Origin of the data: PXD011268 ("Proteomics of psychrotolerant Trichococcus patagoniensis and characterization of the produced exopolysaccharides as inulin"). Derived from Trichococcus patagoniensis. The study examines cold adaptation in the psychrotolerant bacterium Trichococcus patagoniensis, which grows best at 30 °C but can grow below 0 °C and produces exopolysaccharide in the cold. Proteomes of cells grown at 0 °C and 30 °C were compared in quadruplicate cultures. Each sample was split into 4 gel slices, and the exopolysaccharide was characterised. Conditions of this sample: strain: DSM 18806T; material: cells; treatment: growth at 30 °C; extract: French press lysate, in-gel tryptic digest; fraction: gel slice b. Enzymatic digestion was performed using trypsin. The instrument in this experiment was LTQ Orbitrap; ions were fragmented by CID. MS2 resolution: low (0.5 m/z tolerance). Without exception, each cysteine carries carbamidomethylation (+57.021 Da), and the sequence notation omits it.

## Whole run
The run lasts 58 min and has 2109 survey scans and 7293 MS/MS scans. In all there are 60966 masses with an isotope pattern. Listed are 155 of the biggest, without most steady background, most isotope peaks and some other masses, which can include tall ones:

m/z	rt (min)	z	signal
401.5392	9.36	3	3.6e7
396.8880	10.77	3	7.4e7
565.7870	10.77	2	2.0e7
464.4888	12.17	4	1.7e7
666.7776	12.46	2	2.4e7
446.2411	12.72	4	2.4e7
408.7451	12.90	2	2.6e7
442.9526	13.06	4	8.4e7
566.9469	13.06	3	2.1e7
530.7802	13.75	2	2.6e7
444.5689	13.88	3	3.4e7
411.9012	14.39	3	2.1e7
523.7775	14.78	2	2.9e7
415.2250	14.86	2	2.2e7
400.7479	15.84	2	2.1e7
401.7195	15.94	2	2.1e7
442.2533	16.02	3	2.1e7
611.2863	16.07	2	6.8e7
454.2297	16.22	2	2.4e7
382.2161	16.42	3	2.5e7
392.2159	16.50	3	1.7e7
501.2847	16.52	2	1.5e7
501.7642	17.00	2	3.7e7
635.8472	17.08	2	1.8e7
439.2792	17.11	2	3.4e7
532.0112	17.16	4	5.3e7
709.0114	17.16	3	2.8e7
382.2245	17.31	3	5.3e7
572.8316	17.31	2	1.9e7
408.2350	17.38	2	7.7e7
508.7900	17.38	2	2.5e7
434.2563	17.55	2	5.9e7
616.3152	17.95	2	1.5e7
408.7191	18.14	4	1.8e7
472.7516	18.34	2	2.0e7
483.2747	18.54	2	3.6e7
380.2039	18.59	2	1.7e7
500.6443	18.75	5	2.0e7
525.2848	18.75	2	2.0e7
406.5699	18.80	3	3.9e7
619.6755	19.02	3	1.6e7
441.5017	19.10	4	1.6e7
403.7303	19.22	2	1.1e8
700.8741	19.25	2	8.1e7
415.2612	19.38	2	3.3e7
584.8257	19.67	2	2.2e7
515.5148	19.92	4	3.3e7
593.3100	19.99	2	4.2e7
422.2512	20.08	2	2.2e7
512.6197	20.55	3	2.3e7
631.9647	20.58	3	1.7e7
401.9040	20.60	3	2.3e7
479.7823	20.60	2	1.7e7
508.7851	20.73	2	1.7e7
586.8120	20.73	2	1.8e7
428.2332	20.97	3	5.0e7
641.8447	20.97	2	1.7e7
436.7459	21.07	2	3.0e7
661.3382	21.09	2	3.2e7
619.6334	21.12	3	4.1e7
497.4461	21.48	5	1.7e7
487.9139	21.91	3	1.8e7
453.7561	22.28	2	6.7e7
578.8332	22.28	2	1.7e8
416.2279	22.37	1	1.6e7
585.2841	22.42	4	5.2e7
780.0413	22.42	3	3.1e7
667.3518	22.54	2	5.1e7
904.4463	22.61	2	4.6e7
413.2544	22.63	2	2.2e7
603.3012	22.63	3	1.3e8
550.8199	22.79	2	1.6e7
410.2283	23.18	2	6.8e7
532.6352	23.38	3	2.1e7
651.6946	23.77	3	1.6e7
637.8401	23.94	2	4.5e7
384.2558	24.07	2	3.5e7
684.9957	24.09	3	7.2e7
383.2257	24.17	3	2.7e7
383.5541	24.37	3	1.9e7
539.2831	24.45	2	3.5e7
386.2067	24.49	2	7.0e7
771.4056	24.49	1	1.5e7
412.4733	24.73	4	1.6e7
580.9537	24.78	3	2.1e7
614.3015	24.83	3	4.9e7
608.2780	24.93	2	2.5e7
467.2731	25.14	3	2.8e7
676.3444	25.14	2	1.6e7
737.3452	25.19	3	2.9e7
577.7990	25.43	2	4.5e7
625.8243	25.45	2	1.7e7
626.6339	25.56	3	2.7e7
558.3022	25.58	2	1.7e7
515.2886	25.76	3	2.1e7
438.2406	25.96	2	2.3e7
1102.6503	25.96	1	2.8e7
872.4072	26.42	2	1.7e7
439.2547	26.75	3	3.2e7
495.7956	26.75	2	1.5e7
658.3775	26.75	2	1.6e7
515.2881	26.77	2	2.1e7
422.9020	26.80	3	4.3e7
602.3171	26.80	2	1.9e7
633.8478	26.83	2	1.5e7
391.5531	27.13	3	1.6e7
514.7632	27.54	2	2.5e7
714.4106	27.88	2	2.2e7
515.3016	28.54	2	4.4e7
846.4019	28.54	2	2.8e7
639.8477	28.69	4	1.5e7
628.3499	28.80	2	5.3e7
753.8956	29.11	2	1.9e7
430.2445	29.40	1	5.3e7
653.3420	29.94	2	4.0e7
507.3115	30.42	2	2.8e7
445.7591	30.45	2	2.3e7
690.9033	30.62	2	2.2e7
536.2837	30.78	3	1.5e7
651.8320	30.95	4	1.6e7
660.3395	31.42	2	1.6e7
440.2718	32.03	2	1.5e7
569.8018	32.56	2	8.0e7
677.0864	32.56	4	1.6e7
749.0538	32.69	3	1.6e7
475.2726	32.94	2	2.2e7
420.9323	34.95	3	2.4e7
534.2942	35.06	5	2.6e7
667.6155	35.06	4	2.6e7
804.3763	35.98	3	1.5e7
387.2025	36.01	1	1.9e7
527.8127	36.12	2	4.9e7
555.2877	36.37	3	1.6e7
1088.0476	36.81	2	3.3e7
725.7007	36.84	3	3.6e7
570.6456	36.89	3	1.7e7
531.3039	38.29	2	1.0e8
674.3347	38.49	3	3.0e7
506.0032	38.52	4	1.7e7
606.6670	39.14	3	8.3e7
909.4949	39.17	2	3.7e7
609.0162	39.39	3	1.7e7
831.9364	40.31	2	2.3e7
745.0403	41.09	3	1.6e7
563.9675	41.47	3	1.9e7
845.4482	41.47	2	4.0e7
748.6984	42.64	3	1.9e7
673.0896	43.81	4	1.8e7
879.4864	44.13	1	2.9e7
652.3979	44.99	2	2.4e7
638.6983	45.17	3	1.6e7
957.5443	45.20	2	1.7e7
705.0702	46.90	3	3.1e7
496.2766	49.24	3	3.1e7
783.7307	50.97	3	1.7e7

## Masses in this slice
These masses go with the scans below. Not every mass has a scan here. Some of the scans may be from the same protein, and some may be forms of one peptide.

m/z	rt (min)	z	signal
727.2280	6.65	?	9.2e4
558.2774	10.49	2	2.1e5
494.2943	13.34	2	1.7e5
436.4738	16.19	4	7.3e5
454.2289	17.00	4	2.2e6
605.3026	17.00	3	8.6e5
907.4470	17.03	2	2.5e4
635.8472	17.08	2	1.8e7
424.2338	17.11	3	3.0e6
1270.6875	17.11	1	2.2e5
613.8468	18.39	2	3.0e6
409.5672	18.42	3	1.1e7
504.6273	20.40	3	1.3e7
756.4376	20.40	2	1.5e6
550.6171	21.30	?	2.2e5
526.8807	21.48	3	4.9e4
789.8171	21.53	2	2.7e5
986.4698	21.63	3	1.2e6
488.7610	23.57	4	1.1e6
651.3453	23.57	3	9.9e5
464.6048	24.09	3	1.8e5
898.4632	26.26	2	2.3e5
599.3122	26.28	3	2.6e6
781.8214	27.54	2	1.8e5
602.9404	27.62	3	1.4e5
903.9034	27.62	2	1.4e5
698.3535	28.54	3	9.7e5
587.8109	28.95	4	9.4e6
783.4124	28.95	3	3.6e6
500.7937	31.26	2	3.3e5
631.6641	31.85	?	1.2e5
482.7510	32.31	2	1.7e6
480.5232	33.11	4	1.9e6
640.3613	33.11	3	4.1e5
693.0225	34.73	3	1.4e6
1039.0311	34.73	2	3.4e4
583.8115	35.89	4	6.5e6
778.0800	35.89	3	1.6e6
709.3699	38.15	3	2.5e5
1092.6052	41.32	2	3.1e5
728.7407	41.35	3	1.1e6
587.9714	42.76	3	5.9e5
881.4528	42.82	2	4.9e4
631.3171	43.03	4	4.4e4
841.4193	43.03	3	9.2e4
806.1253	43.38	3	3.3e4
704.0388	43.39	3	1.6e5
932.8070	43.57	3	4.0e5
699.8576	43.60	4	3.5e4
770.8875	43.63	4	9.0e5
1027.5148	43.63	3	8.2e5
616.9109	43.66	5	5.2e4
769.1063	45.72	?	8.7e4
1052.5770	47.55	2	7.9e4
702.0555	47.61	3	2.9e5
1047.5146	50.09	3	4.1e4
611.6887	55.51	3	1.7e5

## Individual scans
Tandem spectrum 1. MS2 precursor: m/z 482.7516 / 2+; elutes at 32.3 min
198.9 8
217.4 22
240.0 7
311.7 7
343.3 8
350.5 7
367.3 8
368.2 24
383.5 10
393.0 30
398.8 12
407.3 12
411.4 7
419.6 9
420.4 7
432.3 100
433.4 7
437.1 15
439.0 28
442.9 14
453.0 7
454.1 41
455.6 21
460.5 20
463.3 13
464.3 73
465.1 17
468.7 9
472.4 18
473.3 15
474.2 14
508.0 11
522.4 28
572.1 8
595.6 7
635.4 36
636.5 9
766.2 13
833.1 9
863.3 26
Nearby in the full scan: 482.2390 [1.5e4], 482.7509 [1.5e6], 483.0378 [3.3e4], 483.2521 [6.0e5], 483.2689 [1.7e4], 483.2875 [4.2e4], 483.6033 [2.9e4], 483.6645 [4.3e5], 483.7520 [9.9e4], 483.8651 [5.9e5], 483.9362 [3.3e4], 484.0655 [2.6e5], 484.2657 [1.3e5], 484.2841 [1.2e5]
Peptide call: TPMLEAFR
Certainty: very high
From: Cell division protein FtsZ (ftsZ, A0A2T5IR51)
Matched peaks:
432.3 → y7++
635.4 → y5
393.0 → y3
522.4 → y4
863.3 → y7
766.2 → y6
383.5 → y6++
636.5 → y5 M+1
572.1 → b5
198.9 → b2

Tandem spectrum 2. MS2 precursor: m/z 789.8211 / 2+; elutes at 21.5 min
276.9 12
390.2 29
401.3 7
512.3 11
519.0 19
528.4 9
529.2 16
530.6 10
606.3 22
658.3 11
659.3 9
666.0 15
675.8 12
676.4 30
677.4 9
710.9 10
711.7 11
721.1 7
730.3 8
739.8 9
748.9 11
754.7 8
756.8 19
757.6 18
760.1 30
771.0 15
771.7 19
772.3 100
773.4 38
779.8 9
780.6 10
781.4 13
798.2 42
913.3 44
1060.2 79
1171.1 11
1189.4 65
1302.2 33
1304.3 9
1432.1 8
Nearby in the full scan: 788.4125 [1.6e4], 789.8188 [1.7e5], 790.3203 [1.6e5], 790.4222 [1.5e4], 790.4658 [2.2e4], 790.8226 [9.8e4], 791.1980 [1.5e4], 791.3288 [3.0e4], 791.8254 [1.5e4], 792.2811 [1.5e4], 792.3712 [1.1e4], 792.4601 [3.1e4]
Peptide call: M[Oxidation]ELEFDSSM[Oxidation]SDGAK
Certainty: very high
From: Cell division protein FtsZ (ftsZ, A0A2T5IR51)
Matched peaks:
1060.2 → y10
1189.4 → y11
913.3 → y9
798.2 → y8
1302.2 → y12
390.2 → y4 or b3
606.3 → y6-H2O
519.0 → b4
666.0 → b5
276.9 → b2
780.6 → prec-H2O++
530.6 → y10++
1304.3 → b11

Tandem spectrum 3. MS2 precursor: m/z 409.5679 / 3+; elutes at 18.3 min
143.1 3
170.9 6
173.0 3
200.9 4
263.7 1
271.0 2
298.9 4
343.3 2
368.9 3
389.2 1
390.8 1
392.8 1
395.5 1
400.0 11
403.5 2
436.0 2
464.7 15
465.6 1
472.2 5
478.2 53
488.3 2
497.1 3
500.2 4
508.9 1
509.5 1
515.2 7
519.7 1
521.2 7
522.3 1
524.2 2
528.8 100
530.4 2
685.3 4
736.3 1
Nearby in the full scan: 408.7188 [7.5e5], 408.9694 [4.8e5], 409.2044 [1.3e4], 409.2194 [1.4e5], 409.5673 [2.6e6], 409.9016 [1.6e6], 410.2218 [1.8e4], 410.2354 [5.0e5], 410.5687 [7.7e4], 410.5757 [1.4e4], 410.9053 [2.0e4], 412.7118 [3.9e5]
Peptide call: GLGAGSVPEVGRK
Certainty: very high
From: Cell division protein FtsZ (ftsZ, A0A2T5IR51)
Matched peaks:
528.8 → y11++
464.7 → y9++
170.9 → b2
500.2 → y10++
685.3 → y6
298.9 → b4
343.3 → y6++

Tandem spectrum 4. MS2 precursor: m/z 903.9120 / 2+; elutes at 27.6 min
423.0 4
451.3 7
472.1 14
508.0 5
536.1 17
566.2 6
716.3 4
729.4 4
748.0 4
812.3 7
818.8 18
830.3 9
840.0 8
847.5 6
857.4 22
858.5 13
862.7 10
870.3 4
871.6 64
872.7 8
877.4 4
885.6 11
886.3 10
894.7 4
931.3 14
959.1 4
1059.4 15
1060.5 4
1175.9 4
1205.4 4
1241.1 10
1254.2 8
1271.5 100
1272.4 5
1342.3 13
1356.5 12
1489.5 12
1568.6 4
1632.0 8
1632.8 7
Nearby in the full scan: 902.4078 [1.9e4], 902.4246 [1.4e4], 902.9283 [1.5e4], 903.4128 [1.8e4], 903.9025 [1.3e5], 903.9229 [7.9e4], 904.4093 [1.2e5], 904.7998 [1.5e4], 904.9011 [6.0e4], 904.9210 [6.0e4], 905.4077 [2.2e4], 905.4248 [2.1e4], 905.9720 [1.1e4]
Peptide call: IGM[Oxidation]M[Oxidation]APDQTTYDYLR
Certainty: very high
From: 3-isopropylmalate dehydratase large subunit (leuC, A0A2T5IAZ2)
Matched peaks:
1271.5 → y10
818.8 → y13++
536.1 → b5
1059.4 → y8
931.3 → y7
1342.3 → y11
1489.5 → y12
1356.5 → b12
830.3 → y6
451.3 → y3
812.3 → y6-H2O
566.2 → y4
847.5 → y14++
508.0 → a5
1272.4 → y10 M+1
729.4 → y5
894.7 → prec-H2O++
959.1 → b9-H2O
748.0 → b7

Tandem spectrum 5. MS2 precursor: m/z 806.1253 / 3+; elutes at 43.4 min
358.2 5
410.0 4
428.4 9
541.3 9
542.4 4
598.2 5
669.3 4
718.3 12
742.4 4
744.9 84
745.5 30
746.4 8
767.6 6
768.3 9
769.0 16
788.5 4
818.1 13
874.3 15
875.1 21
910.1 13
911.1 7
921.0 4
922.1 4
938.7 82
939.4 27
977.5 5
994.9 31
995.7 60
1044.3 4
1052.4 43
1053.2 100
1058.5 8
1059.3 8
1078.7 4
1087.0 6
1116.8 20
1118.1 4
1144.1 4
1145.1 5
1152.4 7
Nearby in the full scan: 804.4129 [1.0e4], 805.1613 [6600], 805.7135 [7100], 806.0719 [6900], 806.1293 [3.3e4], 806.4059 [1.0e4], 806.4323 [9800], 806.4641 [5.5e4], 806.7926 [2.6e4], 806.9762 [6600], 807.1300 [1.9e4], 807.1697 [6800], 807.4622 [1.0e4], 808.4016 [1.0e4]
Peptide call: IAKDLGALTVGVVTRPFTFEGPK
Certainty: very high
From: Cell division protein FtsZ (ftsZ, A0A2T5IR51)
Matched peaks:
744.9 → y21+++
938.7 → y18++
1052.4 → y20++
994.9 → y19++
1116.8 → y21++
874.3 → y16++
910.1 → y17++
818.1 → y15++
718.3 → y13++
541.3 → b5
428.4 → b4
1058.5 → b20++
1152.4 → y22++
767.6 → y14++
1087.0 → b21++
598.2 → b6
542.4 → b5 M+1
669.3 → b7

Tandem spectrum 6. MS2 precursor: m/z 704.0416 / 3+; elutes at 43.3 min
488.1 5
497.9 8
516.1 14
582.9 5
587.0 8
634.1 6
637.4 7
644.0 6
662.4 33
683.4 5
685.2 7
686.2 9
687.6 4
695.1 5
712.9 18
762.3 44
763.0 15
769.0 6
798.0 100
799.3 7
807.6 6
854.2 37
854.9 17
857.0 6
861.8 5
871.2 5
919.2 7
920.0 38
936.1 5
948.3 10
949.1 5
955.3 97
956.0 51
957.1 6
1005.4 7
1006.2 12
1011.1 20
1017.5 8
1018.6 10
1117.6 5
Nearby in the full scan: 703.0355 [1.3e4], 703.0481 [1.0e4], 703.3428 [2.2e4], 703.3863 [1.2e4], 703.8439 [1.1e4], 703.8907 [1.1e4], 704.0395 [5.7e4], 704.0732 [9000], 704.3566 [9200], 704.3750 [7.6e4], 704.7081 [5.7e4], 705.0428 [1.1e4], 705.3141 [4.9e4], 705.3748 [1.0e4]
Peptide call: VTAMLAVTGLNEFAERYPK
Certainty: very high
From: Putative spermidine/putrescine transport system ATP-binding protein (C8U37_11316, A0A2T5IIE2)
Matched peaks:
798.0 → y14++
955.3 → y17++
762.3 → y13++
920.0 → y16++
854.2 → y15++
662.4 → y11++
712.9 → y12++
516.1 → b5
1006.2 → y18++
686.2 → b7
587.0 → b6

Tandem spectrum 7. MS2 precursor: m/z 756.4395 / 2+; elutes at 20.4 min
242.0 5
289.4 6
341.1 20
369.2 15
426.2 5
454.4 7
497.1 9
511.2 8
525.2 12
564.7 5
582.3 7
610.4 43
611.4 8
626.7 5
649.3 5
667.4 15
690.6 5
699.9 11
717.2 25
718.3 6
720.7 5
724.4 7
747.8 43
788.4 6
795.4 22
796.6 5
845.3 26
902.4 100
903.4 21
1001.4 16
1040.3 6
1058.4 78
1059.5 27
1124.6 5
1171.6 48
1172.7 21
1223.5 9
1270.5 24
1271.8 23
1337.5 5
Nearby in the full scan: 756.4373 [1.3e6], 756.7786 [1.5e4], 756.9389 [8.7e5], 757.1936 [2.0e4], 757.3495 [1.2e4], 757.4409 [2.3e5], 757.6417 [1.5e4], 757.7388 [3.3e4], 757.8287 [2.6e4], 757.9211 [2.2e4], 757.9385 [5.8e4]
Peptide call: IKVIGVGGAGSNAVNR
Certainty: very high
From: Cell division protein FtsZ (ftsZ, A0A2T5IR51)
Matched peaks:
902.4 → y10
1058.4 → y12
1171.6 → y13
610.4 → b6
747.8 → prec-H2O++
1059.5 → y12 M+1
845.3 → y9
717.2 → y7
1270.5 → y14
795.4 → b9
903.4 → y10 M+1
1172.7 → y13 M+1
341.1 → b3
1001.4 → y11
667.4 → b7
699.9 → y15++
1223.5 → b14
511.2 → b5
611.4 → b6 M+1
582.3 → a6
454.4 → b4
724.4 → b8
718.3 → y7 M+1
788.4 → y8
1337.5 → b15
626.7 → y14-H2O++
1124.6 → b13
426.2 → a4
242.0 → b2
796.6 → b9 M+1
649.3 → b7-H2O

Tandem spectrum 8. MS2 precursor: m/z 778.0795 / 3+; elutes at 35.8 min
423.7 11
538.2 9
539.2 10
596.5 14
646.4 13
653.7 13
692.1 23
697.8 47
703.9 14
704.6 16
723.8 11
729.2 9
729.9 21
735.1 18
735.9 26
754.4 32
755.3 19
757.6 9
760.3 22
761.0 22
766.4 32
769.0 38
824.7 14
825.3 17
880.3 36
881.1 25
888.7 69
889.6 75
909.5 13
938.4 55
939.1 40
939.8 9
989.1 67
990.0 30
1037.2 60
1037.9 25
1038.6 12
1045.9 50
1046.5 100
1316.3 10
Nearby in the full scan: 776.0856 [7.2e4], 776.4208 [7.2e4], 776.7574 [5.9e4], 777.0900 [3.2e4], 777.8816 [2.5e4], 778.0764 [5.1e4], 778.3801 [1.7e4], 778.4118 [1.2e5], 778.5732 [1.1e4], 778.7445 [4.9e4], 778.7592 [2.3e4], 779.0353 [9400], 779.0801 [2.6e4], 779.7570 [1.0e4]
Peptide call: AGINTVQELTDKSEAEMIKVR
Certainty: very high
From: DNA-directed RNA polymerase subunit alpha (rpoA, A0A2T5IP77)
Matched peaks:
888.7 → y15++
989.1 → y17++
938.4 → y16++
1045.9 → y18++
697.8 → y18+++
754.4 → y20+++
760.3 → y13++
735.1 → b14-H2O++
825.3 → y14++
703.9 → y12++
909.5 → b17++ or b9-NH3
646.4 → y5
423.7 → y7++
539.2 → b6-NH3
538.2 → b6-H2O

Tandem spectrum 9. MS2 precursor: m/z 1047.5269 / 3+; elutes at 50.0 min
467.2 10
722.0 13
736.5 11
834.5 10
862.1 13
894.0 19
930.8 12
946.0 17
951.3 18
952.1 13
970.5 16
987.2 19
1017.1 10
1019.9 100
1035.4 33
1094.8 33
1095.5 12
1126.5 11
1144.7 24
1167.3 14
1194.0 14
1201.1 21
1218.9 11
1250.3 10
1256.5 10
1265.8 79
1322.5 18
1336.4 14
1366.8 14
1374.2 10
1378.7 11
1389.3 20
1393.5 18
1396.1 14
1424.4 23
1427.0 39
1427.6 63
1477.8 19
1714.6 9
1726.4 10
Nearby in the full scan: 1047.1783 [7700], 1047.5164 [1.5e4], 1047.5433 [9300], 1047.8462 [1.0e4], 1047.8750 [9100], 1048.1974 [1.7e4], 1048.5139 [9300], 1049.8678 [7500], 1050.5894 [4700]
Peptide call: no peptide assigned

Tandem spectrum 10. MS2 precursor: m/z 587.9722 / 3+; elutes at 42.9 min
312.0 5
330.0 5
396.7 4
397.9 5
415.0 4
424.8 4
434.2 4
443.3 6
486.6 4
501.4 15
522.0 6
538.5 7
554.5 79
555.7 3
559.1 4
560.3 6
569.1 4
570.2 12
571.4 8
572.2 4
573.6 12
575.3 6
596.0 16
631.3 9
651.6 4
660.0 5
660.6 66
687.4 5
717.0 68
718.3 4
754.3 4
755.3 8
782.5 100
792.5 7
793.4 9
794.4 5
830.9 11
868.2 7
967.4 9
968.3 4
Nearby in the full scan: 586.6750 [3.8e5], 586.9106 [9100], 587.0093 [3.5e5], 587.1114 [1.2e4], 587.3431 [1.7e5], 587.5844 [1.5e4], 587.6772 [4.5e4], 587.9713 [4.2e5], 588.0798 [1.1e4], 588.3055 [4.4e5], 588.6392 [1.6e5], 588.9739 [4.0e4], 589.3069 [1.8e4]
Peptide call: TPMLEAFREADNVLR
Certainty: very high
From: Cell division protein FtsZ (ftsZ, A0A2T5IR51)
Matched peaks:
782.5 → y13++
554.5 → y14+++
717.0 → y12++
660.6 → y11++
596.0 → y10++
501.4 → y4
573.6 → b10++
830.9 → y14++
631.3 → b11++
538.5 → b9++
443.3 → b4
560.3 → y9++
687.4 → y6

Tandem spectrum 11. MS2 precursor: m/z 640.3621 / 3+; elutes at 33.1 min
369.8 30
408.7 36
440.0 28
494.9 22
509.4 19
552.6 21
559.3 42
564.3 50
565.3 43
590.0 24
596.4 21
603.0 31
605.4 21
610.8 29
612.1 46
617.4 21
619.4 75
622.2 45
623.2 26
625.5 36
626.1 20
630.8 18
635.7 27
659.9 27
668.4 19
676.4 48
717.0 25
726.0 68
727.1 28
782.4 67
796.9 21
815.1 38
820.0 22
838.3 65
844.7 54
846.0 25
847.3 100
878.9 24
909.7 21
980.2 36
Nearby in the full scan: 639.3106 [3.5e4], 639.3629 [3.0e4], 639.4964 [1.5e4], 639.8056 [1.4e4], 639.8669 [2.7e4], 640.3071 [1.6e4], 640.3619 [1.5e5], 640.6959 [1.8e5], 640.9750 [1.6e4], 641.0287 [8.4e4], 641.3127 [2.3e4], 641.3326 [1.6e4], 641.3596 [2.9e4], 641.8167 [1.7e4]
Peptide call: LLEIVDKKTPM[Oxidation]LEAFR
Certainty: high
From: Cell division protein FtsZ (ftsZ, A0A2T5IR51)
Matched peaks:
847.3 → y14++
726.0 → y12++
782.4 → y6
676.4 → y11++
603.0 → y15+++
717.0 → y12-H2O++
617.4 → y5-H2O

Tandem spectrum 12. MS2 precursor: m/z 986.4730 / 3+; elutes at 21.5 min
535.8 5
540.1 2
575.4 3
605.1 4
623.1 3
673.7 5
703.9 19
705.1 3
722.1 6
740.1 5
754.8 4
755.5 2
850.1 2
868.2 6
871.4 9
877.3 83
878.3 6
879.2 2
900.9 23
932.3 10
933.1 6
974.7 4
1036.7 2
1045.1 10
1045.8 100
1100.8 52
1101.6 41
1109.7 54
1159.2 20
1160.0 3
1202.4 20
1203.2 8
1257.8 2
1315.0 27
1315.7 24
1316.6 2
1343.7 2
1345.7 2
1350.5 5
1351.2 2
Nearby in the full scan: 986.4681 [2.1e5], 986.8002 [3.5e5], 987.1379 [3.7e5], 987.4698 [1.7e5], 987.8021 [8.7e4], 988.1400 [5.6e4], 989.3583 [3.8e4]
Peptide call: EQAPQSVQPEPEEYPVKQTENNYPR
Certainty: high
From: Cell division protein FtsZ (ftsZ, A0A2T5IR51)
Matched peaks:
1045.8 → y17++
877.3 → y22+++
1109.7 → y18++
1100.8 → y18-H2O++
1315.0 → y22++
900.9 → y23+++
1159.2 → y19++
1202.4 → y20++
932.3 → y15++
871.4 → y22-H2O+++ or y22-NH3+++
1350.5 → y23++
754.8 → y12++
575.4 → y9++
1345.7 → y11
1036.7 → y17-H2O++
1257.8 → y21-H2O++

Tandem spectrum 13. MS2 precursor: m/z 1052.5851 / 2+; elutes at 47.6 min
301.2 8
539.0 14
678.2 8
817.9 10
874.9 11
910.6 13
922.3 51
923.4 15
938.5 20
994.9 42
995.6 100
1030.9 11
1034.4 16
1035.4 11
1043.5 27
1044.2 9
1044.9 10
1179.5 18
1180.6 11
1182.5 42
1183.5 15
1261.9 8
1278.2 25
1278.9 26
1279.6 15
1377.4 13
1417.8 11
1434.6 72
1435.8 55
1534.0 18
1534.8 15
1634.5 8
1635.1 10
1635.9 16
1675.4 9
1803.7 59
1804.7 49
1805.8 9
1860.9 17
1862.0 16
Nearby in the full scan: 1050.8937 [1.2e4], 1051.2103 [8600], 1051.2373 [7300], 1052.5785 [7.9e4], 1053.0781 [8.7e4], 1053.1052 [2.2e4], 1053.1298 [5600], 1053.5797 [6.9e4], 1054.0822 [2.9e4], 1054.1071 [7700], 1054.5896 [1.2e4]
Compared with scan 5, the neutral mass is about 312.20 Da lighter. Shared peaks include scan 5's y15++, y18++ and y19++.
Peptide call: DLGALTVGVVTRPFTFEGPK
Certainty: very high
From: Cell division protein FtsZ (ftsZ, A0A2T5IR51)
Matched peaks:
1434.6 → y13
1803.7 → b17
1435.8 → y13 M+1
922.3 → y8
1804.7 → b17 M+1
994.9 → y19++
1182.5 → b12
1043.5 → prec-H2O++
938.5 → y18++
1179.5 → y10
1534.0 → y14
1860.9 → b18
1862.0 → b18 M+1
1183.5 → b12 M+1
1279.6 → b13
923.4 → y8 M+1
1534.8 → y14 M+1
1377.4 → y12
1180.6 → y10 M+1
874.9 → y16++
817.9 → y15++
1634.5 → y15
301.2 → y3
678.2 → y6
1261.9 → b13-H2O

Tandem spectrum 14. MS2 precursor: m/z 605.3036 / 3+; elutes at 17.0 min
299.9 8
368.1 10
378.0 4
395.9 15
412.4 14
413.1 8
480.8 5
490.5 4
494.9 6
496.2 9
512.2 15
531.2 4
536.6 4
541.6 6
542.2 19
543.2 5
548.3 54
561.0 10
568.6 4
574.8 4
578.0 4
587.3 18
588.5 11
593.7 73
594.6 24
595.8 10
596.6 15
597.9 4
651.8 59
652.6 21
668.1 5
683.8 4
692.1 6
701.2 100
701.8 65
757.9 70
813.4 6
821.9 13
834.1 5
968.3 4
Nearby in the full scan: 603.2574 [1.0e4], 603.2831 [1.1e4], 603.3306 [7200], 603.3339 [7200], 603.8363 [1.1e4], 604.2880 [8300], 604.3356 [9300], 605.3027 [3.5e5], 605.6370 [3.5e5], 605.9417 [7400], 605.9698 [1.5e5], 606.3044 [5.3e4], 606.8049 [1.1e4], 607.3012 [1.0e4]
Peptide call: GNQLVDGGIHPNDHVNK
Certainty: very high
From: Fumarate hydratase class II (fumC, A0A2T5I976)
Matched peaks:
701.2 → y13++
757.9 → y14++
651.8 → y12++
548.3 → y15+++
512.2 → b5
412.4 → y7++
821.9 → y15++
496.2 → b10++
413.1 → b4
299.9 → b3
480.8 → y8++

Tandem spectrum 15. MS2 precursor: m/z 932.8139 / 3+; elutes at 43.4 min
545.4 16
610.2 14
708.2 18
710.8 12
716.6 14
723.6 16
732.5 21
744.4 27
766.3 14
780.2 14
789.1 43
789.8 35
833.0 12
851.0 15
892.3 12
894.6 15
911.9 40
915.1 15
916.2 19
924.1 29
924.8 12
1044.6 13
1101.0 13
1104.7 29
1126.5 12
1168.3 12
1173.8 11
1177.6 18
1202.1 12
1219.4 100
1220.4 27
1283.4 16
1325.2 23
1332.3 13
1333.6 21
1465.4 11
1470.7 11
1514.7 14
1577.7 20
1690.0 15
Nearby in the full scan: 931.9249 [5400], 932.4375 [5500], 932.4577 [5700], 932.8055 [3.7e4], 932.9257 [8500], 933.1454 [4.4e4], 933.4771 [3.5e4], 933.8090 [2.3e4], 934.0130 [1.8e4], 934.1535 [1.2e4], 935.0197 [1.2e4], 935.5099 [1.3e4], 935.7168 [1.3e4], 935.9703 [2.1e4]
Peptide call: SEYNKTEDMPIGVLPVDSIYTPISK
Certainty: high
From: DNA-directed RNA polymerase subunit alpha (rpoA, A0A2T5IP77)
Matched peaks:
1219.4 → y11
789.1 → b14++
1220.4 → y11 M+1
1577.7 → b14
708.2 → y6
545.4 → y5
716.6 → y13++
1168.3 → b21-H2O++
1126.5 → b20++

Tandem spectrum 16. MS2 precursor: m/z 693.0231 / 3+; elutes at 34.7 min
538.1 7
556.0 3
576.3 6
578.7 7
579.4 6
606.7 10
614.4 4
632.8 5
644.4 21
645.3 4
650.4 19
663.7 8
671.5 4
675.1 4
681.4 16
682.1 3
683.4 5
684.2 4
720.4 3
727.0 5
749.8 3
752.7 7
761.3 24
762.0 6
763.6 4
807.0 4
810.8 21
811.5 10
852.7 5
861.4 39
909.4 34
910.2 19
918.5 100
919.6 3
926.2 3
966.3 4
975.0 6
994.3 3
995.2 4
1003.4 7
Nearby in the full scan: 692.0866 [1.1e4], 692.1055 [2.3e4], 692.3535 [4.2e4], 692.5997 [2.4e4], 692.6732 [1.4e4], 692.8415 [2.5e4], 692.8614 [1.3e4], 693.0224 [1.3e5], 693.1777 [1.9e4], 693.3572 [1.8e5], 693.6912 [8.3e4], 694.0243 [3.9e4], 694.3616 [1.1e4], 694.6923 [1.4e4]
Against scan 8, the neutral mass is about 255.17 Da lighter. Shifted by that mass, divided by the ion's charge: scan 8's y12++ to 576.3 (y10++ here), y13++ to 632.8 (y11++ here), y15++ to 761.3 (y13++ here), y16++ to 810.8 (y14++ here), y17++ to 861.4 (y15++ here).
Peptide call: AGINTVQELTDKSEAEMIK
Certainty: very high
From: DNA-directed RNA polymerase subunit alpha (rpoA, A0A2T5IP77)
Matched peaks:
918.5 → y16++
861.4 → y15++
909.4 → b17++
761.3 → y13++
810.8 → y14++
650.4 → y17+++
663.7 → y18-H2O+++ or y18-NH3+++
576.3 → y10++
975.0 → y17++
632.8 → y11++
720.4 → y6

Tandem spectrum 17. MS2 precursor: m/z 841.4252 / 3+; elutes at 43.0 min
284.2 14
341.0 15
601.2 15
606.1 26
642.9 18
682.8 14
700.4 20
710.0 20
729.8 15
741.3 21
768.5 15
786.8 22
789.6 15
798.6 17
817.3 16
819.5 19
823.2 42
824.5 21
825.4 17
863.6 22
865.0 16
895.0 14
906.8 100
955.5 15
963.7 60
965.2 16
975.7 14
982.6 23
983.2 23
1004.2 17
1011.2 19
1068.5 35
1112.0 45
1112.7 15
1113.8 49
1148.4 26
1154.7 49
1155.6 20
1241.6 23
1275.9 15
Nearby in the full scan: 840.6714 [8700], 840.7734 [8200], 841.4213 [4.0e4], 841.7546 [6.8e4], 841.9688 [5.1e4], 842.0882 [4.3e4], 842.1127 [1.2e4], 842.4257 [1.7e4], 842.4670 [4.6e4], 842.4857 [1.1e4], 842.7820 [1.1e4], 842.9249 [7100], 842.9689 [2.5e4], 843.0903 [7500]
Peptide call: LLADALISFDENCASGIKAEQEK
Certainty: high
From: Fumarate hydratase class II (fumC, A0A2T5I976)
Matched peaks:
906.8 → y16++
963.7 → y17++
1148.4 → y21++
863.6 → y15++
1011.2 → y18-H2O++
642.9 → y17+++ or b12-H2O++

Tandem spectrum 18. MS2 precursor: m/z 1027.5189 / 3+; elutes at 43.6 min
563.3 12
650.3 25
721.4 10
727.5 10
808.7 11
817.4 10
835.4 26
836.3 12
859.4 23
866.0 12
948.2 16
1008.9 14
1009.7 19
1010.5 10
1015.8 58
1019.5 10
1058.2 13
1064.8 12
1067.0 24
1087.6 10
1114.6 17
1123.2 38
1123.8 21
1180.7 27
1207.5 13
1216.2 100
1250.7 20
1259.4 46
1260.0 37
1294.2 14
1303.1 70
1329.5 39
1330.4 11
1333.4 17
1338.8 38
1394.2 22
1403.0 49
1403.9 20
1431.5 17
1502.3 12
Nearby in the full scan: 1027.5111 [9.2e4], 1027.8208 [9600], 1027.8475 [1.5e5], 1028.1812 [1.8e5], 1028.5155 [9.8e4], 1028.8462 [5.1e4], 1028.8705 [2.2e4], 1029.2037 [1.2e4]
Peptide call: MIEEGVKGVEFIVANTDTQALNASSAETR
Certainty: high
From: Cell division protein FtsZ (ftsZ, A0A2T5IR51)
Matched peaks:
1216.2 → b23++
1303.1 → b25++
1403.0 → b27++
1259.4 → b24++
1329.5 → b26-H2O++
1123.2 → b21++
1338.8 → b26++
1180.7 → b22++
835.4 → y8
650.3 → y6
1067.0 → b20++
859.4 → b16++
1394.2 → b27-H2O++
1250.7 → b24-H2O++
1114.6 → b21-H2O++
1431.5 → b13
948.2 → y9
1294.2 → b25-H2O++
1058.2 → b20-H2O++
866.0 → y17-H2O++
836.3 → y8 M+1
563.3 → y5
808.7 → b15++
721.4 → y7
817.4 → y8-H2O
1019.5 → y10

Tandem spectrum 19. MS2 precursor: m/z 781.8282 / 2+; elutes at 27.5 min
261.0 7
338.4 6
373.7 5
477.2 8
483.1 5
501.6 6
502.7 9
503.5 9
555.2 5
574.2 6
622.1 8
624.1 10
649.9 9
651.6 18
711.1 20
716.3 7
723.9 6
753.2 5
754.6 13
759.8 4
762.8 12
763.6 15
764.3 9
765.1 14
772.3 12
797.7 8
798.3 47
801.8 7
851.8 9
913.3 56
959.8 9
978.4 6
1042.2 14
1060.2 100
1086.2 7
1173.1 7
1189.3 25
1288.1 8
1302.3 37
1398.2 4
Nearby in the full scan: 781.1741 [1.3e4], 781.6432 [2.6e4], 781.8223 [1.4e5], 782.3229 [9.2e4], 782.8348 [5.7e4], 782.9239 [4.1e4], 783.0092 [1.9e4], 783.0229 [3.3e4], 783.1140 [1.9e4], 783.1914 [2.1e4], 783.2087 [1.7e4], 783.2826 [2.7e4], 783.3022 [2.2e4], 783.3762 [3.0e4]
Compared with scan 2, the neutral mass is about 15.99 Da lighter. Shared peaks include that scan's y8, y9, y10, y11 and y12. Moved by the same mass: scan 2's b2 to 261.0, b5 to 649.9, b11 to 1288.1.
Peptide call: MELEFDSSM[Oxidation]SDGAK
Certainty: very high
From: Cell division protein FtsZ (ftsZ, A0A2T5IR51)
Matched peaks:
1060.2 → y10
913.3 → y9
798.3 → y8
1302.3 → y12
1189.3 → y11
711.1 → y7
651.6 → y12++
1042.2 → y10-H2O
765.1 → b6
624.1 → y6
649.9 → b5
477.2 → y5
1288.1 → b11
622.1 → a5
1173.1 → b10
716.3 → y13++
1086.2 → b9
261.0 → b2
1398.2 → b13-H2O

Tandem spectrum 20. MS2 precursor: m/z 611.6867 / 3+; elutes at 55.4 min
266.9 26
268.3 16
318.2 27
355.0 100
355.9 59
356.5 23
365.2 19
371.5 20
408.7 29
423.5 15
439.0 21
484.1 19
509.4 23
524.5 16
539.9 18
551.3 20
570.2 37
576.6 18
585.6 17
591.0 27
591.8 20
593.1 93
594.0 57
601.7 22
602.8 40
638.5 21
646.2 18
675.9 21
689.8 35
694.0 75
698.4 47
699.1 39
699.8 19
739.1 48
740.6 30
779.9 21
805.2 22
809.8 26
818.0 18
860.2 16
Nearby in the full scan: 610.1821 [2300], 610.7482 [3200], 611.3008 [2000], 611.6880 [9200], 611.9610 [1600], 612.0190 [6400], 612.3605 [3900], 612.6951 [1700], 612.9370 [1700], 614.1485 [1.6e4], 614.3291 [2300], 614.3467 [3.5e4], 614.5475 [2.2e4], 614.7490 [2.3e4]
Peptide call: not identified

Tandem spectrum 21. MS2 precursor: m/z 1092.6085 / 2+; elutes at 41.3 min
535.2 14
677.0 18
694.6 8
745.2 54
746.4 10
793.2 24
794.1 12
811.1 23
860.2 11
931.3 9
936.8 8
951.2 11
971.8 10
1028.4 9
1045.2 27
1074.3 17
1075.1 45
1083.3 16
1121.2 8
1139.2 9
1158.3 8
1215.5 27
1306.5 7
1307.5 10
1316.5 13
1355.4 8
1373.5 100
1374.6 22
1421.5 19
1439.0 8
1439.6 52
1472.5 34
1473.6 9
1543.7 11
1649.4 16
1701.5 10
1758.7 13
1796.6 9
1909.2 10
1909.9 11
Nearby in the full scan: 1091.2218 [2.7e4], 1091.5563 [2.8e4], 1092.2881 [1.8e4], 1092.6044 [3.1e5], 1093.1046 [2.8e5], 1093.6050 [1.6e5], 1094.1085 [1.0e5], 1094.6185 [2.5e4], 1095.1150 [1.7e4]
Peptide call: QIALGGTAVGTGLNADPIFIQK
Certainty: very high
From: Fumarate hydratase class II (fumC, A0A2T5I976)
Matched peaks:
1373.5 → y13
745.2 → y6
1439.6 → b16
1472.5 → y14
1045.2 → y9
1215.5 → y11
793.2 → b9-H2O
1374.6 → y13 M+1
1421.5 → b16-H2O
1083.3 → prec-H2O++
535.2 → y4
1758.7 → y18
1316.5 → y12
794.1 → b9-H2O M+1
1909.9 → b20
1543.7 → y15
860.2 → y7
951.2 → b11-H2O
746.4 → y6 M+1
1307.5 → b15-NH3
971.8 → y20++
931.3 → y8
1473.6 → y14 M+1
1796.6 → b19
1028.4 → y21++
936.8 → y19++
1158.3 → y10
1306.5 → b15-H2O

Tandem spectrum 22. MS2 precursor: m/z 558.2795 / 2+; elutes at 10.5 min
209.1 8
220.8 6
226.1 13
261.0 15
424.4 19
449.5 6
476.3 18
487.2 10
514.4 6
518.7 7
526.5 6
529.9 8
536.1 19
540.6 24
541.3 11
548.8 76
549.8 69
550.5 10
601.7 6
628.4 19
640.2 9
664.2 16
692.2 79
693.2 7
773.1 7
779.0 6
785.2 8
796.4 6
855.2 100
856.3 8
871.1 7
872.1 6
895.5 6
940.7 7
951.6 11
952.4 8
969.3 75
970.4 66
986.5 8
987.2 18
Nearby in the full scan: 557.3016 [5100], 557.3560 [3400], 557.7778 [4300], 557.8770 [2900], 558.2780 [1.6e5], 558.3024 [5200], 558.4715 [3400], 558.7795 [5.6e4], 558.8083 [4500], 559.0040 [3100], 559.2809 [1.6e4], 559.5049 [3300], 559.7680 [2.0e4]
Peptide call: GYVRSEYNK
Certainty: very high
From: DNA-directed RNA polymerase subunit alpha (rpoA, A0A2T5IP77)
Matched peaks:
855.2 → b7
692.2 → b6
969.3 → b8
424.4 → y3
536.1 → y4-NH3
476.3 → b4
664.2 → a6
261.0 → y2
640.2 → y5
856.3 → b7 M+1
529.9 → y8++
693.2 → b6 M+1
796.4 → y6
895.5 → y7

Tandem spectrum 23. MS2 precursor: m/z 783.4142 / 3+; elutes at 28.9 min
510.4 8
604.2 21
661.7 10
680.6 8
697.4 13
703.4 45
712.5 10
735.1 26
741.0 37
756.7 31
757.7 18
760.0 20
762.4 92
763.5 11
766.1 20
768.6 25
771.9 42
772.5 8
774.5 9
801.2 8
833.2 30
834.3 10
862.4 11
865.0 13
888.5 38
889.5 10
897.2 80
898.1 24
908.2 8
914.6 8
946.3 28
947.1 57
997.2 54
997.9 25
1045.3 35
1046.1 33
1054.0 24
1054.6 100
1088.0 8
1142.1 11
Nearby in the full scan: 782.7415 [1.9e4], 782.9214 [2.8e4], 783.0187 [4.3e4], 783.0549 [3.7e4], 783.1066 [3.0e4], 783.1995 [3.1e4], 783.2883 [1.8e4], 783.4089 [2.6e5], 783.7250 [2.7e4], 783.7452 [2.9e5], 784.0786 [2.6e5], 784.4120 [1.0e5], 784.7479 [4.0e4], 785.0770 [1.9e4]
Compared with scan 8, the neutral mass is about 16.00 Da heavier. Moved by the same mass, divided by the ion's charge: scan 8's y13++ to 768.6, y14++ to 833.2, y15++ to 897.2, y17++ to 997.2, y18++ to 1054.0.
Peptide call: AGINTVQELTDKSEAEM[Oxidation]IKVR
Certainty: very high
From: DNA-directed RNA polymerase subunit alpha (rpoA, A0A2T5IP77)
Matched peaks:
897.2 → y15++
997.2 → y17++
741.0 → y19+++
833.2 → y14++
768.6 → y13++
1054.0 → y18++
604.2 → y10++
862.4 → y7
661.7 → y11++
774.5 → y6-NH3
1088.0 → b20++

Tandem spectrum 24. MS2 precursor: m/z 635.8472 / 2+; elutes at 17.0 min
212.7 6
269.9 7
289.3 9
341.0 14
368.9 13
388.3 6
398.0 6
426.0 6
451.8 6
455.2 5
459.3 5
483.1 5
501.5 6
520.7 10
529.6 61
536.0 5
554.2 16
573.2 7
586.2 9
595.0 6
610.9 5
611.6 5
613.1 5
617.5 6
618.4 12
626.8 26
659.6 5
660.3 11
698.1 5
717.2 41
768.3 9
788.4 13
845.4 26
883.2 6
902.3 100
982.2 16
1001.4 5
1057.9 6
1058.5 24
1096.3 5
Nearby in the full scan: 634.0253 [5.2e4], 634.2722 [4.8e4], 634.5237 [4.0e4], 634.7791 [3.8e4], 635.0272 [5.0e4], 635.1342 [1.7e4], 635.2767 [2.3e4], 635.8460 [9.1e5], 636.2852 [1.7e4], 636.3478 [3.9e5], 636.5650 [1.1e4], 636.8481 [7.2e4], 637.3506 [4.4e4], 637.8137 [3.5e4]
Against scan 7, this peptide measures about 241.18 Da lighter. Recurring here: scan 7's y7, y8, y9, y10, y11 and y12. Shifted by that mass: that scan's b6 to 368.9 (b4 here), b7 to 426.0 (b5 here), b8 to 483.1 (b6 here), b9 to 554.2 (b7 here), b13 to 883.2 (b11 here).
Peptide call: VIGVGGAGSNAVNR
Certainty: very high
From: Cell division protein FtsZ (ftsZ, A0A2T5IR51)
Matched peaks:
902.3 → y10
529.6 → y12++
717.2 → y7
626.8 → prec-H2O++
845.4 → y9
1058.5 → y12
554.2 → b7
982.2 → b12
341.0 → a4
368.9 → b4
788.4 → y8
660.3 → y6
520.7 → y12-H2O++
289.3 → y2
586.2 → y13++
573.2 → y5
883.2 → b11
451.8 → y10++
426.0 → b5
388.3 → y3
483.1 → b6
698.1 → b9
455.2 → a6
1096.3 → b13
459.3 → y4
1001.4 → y11

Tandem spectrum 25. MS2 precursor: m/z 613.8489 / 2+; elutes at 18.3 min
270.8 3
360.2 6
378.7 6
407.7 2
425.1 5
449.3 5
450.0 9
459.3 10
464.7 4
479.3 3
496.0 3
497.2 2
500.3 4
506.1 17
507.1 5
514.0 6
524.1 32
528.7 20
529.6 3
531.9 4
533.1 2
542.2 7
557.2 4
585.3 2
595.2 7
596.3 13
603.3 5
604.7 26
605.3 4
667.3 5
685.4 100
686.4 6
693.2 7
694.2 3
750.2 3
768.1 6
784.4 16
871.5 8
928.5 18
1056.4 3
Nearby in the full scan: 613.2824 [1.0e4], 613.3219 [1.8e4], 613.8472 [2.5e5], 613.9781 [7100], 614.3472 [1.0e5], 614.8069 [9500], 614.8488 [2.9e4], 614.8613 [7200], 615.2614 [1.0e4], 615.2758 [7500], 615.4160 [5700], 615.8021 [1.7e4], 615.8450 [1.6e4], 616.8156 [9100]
Same neutral mass as scan 3, in a different charge state and at about the same time. The peaks in common include scan 3's y6, y9++, y10++ and y11++.
Peptide call: GLGAGSVPEVGRK
Certainty: very high
From: Cell division protein FtsZ (ftsZ, A0A2T5IR51)
Matched peaks:
685.4 → y6
524.1 → b7-H2O
604.7 → prec-H2O++
528.7 → y11++
928.5 → y9
784.4 → y7
459.3 → y4
871.5 → y8
542.2 → b7
686.4 → y6 M+1
360.2 → y3
425.1 → b6-H2O
667.3 → y6-H2O
464.7 → y9++
500.3 → y10++
1056.4 → y11
585.3 → y12++

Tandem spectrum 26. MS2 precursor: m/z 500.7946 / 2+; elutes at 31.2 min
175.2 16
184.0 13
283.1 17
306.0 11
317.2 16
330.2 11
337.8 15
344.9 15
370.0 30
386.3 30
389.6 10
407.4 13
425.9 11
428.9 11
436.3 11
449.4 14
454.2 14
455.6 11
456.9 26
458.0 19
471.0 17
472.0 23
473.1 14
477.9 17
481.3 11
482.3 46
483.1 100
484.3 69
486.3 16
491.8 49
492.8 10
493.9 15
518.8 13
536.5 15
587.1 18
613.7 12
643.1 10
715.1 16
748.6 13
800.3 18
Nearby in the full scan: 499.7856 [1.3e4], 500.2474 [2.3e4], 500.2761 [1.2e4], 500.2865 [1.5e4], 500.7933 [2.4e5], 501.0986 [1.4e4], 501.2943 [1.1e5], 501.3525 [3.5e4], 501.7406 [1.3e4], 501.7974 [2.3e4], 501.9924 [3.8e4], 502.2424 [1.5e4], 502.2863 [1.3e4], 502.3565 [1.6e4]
Peptide call: LSDLNLGLR
Certainty: high
From: DNA-directed RNA polymerase subunit alpha (rpoA, A0A2T5IP77)
Matched peaks:
491.8 → prec-H2O++
800.3 → y7
344.9 → y3
428.9 → b4

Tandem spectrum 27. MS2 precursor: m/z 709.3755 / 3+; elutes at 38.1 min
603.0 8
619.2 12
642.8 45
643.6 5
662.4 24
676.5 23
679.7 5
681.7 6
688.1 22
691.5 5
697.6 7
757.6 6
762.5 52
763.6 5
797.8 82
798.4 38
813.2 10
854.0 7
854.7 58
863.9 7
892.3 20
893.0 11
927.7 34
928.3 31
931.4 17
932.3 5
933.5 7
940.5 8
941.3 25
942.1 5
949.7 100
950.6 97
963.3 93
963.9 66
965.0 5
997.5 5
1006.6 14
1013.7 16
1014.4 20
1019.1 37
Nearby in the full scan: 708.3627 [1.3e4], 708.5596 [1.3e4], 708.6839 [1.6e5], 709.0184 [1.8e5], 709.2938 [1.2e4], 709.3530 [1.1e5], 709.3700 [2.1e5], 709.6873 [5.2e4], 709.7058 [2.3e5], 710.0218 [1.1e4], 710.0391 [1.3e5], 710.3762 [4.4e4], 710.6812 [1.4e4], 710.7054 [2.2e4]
Compared with scan 6, the neutral mass is about 16.00 Da heavier. Recurring here: scan 6's y11++, y13++, y14++ and y15++. Moved by the same mass, divided by the ion's charge: scan 6's y16++ to 927.7, y17++ to 963.3, y18++ to 1014.4.
Peptide call: VTAM[Oxidation]LAVTGLNEFAERYPK
Certainty: very high
From: Putative spermidine/putrescine transport system ATP-binding protein (C8U37_11316, A0A2T5IIE2)
Matched peaks:
963.3 → y17++
797.8 → y14++
854.7 → y15++
762.5 → y13++
642.8 → y17+++
927.7 → y16++
662.4 → y11++
676.5 → y18+++
1014.4 → y18++
619.2 → y16+++

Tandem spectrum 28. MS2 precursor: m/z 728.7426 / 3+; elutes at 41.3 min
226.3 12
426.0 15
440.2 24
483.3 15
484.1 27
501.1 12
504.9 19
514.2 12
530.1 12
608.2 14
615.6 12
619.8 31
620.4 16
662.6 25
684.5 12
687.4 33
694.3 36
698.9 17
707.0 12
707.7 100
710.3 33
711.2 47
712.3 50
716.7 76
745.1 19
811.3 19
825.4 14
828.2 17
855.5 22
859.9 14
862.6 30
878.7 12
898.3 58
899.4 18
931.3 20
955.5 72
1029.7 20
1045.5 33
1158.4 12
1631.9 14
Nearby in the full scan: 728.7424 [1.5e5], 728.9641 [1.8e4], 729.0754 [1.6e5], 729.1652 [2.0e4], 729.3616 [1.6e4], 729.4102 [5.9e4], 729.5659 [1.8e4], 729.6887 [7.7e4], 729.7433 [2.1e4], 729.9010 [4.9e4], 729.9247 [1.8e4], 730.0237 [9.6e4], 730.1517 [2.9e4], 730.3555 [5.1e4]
The same neutral mass as scan 21, at another charge and at about the same time. Recurring here: scan 21's y8, y9 and y10.
Peptide call: QIALGGTAVGTGLNADPIFIQK
Certainty: high
From: Fumarate hydratase class II (fumC, A0A2T5I976)
Matched peaks:
955.5 → b20++
712.3 → b8
711.2 → b16-H2O++
694.3 → b8-H2O
687.4 → y13++
1045.5 → y9
662.6 → b15++
931.3 → y8
811.3 → b9
426.0 → b4
608.2 → y11++
825.4 → b18++
514.2 → b12++ or y9-H2O++
1158.4 → y10

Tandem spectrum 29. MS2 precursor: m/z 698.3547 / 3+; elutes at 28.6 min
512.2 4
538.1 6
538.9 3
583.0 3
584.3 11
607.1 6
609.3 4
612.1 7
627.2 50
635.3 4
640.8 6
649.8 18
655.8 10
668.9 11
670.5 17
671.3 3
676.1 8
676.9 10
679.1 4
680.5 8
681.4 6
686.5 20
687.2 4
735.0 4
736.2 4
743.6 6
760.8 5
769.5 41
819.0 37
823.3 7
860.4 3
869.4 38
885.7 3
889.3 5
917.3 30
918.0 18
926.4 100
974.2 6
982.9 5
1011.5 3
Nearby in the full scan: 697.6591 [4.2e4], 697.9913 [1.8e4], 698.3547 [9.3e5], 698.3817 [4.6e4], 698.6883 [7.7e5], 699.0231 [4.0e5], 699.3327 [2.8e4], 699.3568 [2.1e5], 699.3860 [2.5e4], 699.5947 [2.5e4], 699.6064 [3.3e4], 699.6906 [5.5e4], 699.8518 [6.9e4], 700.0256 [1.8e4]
Against scan 16, the neutral mass is about 15.99 Da heavier. Moved by the same mass, divided by the ion's charge: that scan's b17++ to 917.3, y10++ to 584.3, y11++ to 640.8, y13++ to 769.5, y14++ to 819.0.
Peptide call: AGINTVQELTDKSEAEM[Oxidation]IK
Certainty: very high
From: DNA-directed RNA polymerase subunit alpha (rpoA, A0A2T5IP77)
Matched peaks:
926.4 → b9 or y16++
769.5 → y13++
869.4 → y15++
819.0 → y14++
917.3 → b17++
670.5 → b13-H2O++
584.3 → y10++
655.8 → y17+++
823.3 → y7
640.8 → y11++
982.9 → y17++
1011.5 → y18++

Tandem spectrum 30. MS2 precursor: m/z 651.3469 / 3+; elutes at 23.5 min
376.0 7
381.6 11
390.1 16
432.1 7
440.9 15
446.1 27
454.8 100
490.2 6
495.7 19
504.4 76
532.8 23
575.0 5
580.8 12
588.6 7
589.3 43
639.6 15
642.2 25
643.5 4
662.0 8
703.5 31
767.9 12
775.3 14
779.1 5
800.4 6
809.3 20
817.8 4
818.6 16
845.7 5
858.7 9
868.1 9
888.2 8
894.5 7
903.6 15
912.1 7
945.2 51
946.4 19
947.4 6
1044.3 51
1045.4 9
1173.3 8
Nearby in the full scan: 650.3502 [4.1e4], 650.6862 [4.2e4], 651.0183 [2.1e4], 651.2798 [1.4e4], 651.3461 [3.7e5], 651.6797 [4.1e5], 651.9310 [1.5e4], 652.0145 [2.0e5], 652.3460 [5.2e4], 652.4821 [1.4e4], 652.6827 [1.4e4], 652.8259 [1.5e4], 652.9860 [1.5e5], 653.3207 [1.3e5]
Peptide call: RAAAASNHEVGLLDETVAK
Certainty: very high
From: Fumarate hydratase class II (fumC, A0A2T5I976)
Matched peaks:
454.8 → b9++
504.4 → b10++ or y14+++
1044.3 → y10
945.2 → y9
589.3 → b12++
703.5 → b14++
446.1 → b9-NH3++ or b9-H2O++
642.2 → b7
532.8 → b11++
809.3 → b16-H2O++
946.4 → y9 M+1
495.7 → b10-NH3++ or b10-H2O++
390.1 → b8++
818.6 → b16++ or y16-H2O++
903.6 → b18++
440.9 → b5
775.3 → y7
580.8 → b12-NH3++ or b12-H2O++
767.9 → b15++
868.1 → b17++
1045.4 → y10 M+1
858.7 → b17-H2O++
1173.3 → y11
662.0 → y6
888.2 → y8
779.1 → b8

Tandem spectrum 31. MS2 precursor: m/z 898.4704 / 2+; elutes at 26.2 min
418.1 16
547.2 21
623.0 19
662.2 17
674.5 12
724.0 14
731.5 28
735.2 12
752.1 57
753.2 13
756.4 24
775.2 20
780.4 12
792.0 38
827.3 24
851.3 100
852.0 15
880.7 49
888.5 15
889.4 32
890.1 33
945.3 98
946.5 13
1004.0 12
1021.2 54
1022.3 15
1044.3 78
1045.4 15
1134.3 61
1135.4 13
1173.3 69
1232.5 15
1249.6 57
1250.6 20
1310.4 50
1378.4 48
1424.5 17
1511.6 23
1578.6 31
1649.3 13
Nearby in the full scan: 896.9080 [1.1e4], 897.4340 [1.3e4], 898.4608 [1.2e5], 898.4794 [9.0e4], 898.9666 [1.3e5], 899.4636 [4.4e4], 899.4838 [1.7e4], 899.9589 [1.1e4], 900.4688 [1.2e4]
Relative to scan 30, the neutral mass is about 156.09 Da lighter. Recurring here: that scan's y6, y7, y8, y9, y10 and y11. Shifted by that mass: that scan's b8 to 623.0 (b7 here).
Peptide call: AAAASNHEVGLLDETVAK
Certainty: very high
From: Fumarate hydratase class II (fumC, A0A2T5I976)
Matched peaks:
851.3 → b9
945.3 → y9
1044.3 → y10
1173.3 → y11
1134.3 → b12
752.1 → b8
1249.6 → b13
1021.2 → b11
1310.4 → y12
1378.4 → b14
792.0 → y15++
889.4 → prec-H2O++
1578.6 → b16
827.3 → y16++
756.4 → y14++
1511.6 → y14
547.2 → y5
1250.6 → b13 M+1
775.2 → y7
623.0 → b7
662.2 → y6
1424.5 → y13
418.1 → y4
888.5 → y8
1232.5 → b13-NH3
1045.4 → y10 M+1
1022.3 → b11 M+1
724.0 → a8
753.2 → b8 M+1
1135.4 → b12 M+1
735.2 → b8-NH3

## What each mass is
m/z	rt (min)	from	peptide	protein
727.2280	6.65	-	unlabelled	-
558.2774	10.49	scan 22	GYVRSEYNK	rpoA
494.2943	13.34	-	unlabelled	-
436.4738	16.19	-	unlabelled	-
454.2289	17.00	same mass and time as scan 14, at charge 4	GNQLVDGGIHPNDHVNK	fumC
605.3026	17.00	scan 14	GNQLVDGGIHPNDHVNK	fumC
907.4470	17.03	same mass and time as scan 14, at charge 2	GNQLVDGGIHPNDHVNK	fumC
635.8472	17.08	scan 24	VIGVGGAGSNAVNR	ftsZ
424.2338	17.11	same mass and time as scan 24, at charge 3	VIGVGGAGSNAVNR	ftsZ
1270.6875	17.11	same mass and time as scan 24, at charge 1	VIGVGGAGSNAVNR	ftsZ
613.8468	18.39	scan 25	GLGAGSVPEVGRK	ftsZ
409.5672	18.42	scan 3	GLGAGSVPEVGRK	ftsZ
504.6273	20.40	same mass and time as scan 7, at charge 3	IKVIGVGGAGSNAVNR	ftsZ
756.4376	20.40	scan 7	IKVIGVGGAGSNAVNR	ftsZ
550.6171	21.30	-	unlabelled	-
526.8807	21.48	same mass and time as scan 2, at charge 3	M[Oxidation]ELEFDSSM[Oxidation]SDGAK	ftsZ
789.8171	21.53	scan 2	M[Oxidation]ELEFDSSM[Oxidation]SDGAK	ftsZ
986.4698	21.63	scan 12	EQAPQSVQPEPEEYPVKQTENNYPR	ftsZ
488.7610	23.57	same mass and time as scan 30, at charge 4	RAAAASNHEVGLLDETVAK	fumC
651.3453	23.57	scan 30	RAAAASNHEVGLLDETVAK	fumC
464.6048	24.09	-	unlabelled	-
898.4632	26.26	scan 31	AAAASNHEVGLLDETVAK	fumC
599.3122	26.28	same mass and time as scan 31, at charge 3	AAAASNHEVGLLDETVAK	fumC
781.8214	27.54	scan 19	MELEFDSSM[Oxidation]SDGAK	ftsZ
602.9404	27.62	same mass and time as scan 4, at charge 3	IGM[Oxidation]M[Oxidation]APDQTTYDYLR	leuC
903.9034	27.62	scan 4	IGM[Oxidation]M[Oxidation]APDQTTYDYLR	leuC
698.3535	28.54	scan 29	AGINTVQELTDKSEAEM[Oxidation]IK	rpoA
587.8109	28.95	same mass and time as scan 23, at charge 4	AGINTVQELTDKSEAEM[Oxidation]IKVR	rpoA
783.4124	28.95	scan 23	AGINTVQELTDKSEAEM[Oxidation]IKVR	rpoA
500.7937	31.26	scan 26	LSDLNLGLR	rpoA
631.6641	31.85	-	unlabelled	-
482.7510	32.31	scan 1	TPMLEAFR	ftsZ
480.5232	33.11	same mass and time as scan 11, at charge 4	LLEIVDKKTPM[Oxidation]LEAFR	ftsZ
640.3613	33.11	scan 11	LLEIVDKKTPM[Oxidation]LEAFR	ftsZ
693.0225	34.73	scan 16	AGINTVQELTDKSEAEMIK	rpoA
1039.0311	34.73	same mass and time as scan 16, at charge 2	AGINTVQELTDKSEAEMIK	rpoA
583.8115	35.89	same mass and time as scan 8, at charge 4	AGINTVQELTDKSEAEMIKVR	rpoA
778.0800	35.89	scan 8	AGINTVQELTDKSEAEMIKVR	rpoA
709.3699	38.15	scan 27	VTAM[Oxidation]LAVTGLNEFAERYPK	Putative spermidine/putrescine transport system ATP-binding protein (A0A2T5IIE2)
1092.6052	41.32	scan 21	QIALGGTAVGTGLNADPIFIQK	fumC
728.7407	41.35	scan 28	QIALGGTAVGTGLNADPIFIQK	fumC
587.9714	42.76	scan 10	TPMLEAFREADNVLR	ftsZ
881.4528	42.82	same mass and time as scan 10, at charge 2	TPMLEAFREADNVLR	ftsZ
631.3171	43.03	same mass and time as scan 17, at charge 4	LLADALISFDENCASGIKAEQEK	fumC
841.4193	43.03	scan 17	LLADALISFDENCASGIKAEQEK	fumC
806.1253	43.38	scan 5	IAKDLGALTVGVVTRPFTFEGPK	ftsZ
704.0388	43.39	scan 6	VTAMLAVTGLNEFAERYPK	Putative spermidine/putrescine transport system ATP-binding protein (A0A2T5IIE2)
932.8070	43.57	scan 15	SEYNKTEDMPIGVLPVDSIYTPISK	rpoA
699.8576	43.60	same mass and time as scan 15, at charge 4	SEYNKTEDMPIGVLPVDSIYTPISK	rpoA
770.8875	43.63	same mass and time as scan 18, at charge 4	MIEEGVKGVEFIVANTDTQALNASSAETR	ftsZ
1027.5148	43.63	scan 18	MIEEGVKGVEFIVANTDTQALNASSAETR	ftsZ
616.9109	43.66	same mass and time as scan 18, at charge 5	MIEEGVKGVEFIVANTDTQALNASSAETR	ftsZ
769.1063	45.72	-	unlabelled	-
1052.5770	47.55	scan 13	DLGALTVGVVTRPFTFEGPK	ftsZ
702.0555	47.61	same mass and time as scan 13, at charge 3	DLGALTVGVVTRPFTFEGPK	ftsZ
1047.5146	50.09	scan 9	unlabelled	-
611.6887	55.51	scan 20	unlabelled	-

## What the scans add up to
- Scans 1, 2, 3, 5, 7, 10, 11, 12, 13, 18, 19, 24 and 25: 11 peptides of Cell division protein FtsZ (ftsZ, A0A2T5IR51). These scans cover residues 1-59, 69-81, 121-143, 170-192 and 379-403 of its 429 residues.
- Scans 8, 15, 16, 22, 23, 26 and 29: 5 peptides of DNA-directed RNA polymerase subunit alpha (rpoA, A0A2T5IP77). These scans cover residues 147-175, 269-289 and 303-311 of its 314 residues.
- Scans 14, 17, 21, 28, 30 and 31: 5 peptides of Fumarate hydratase class II (fumC, A0A2T5I976). These scans cover residues 52-70, 113-129, 217-238 and 368-390 of its 453 residues.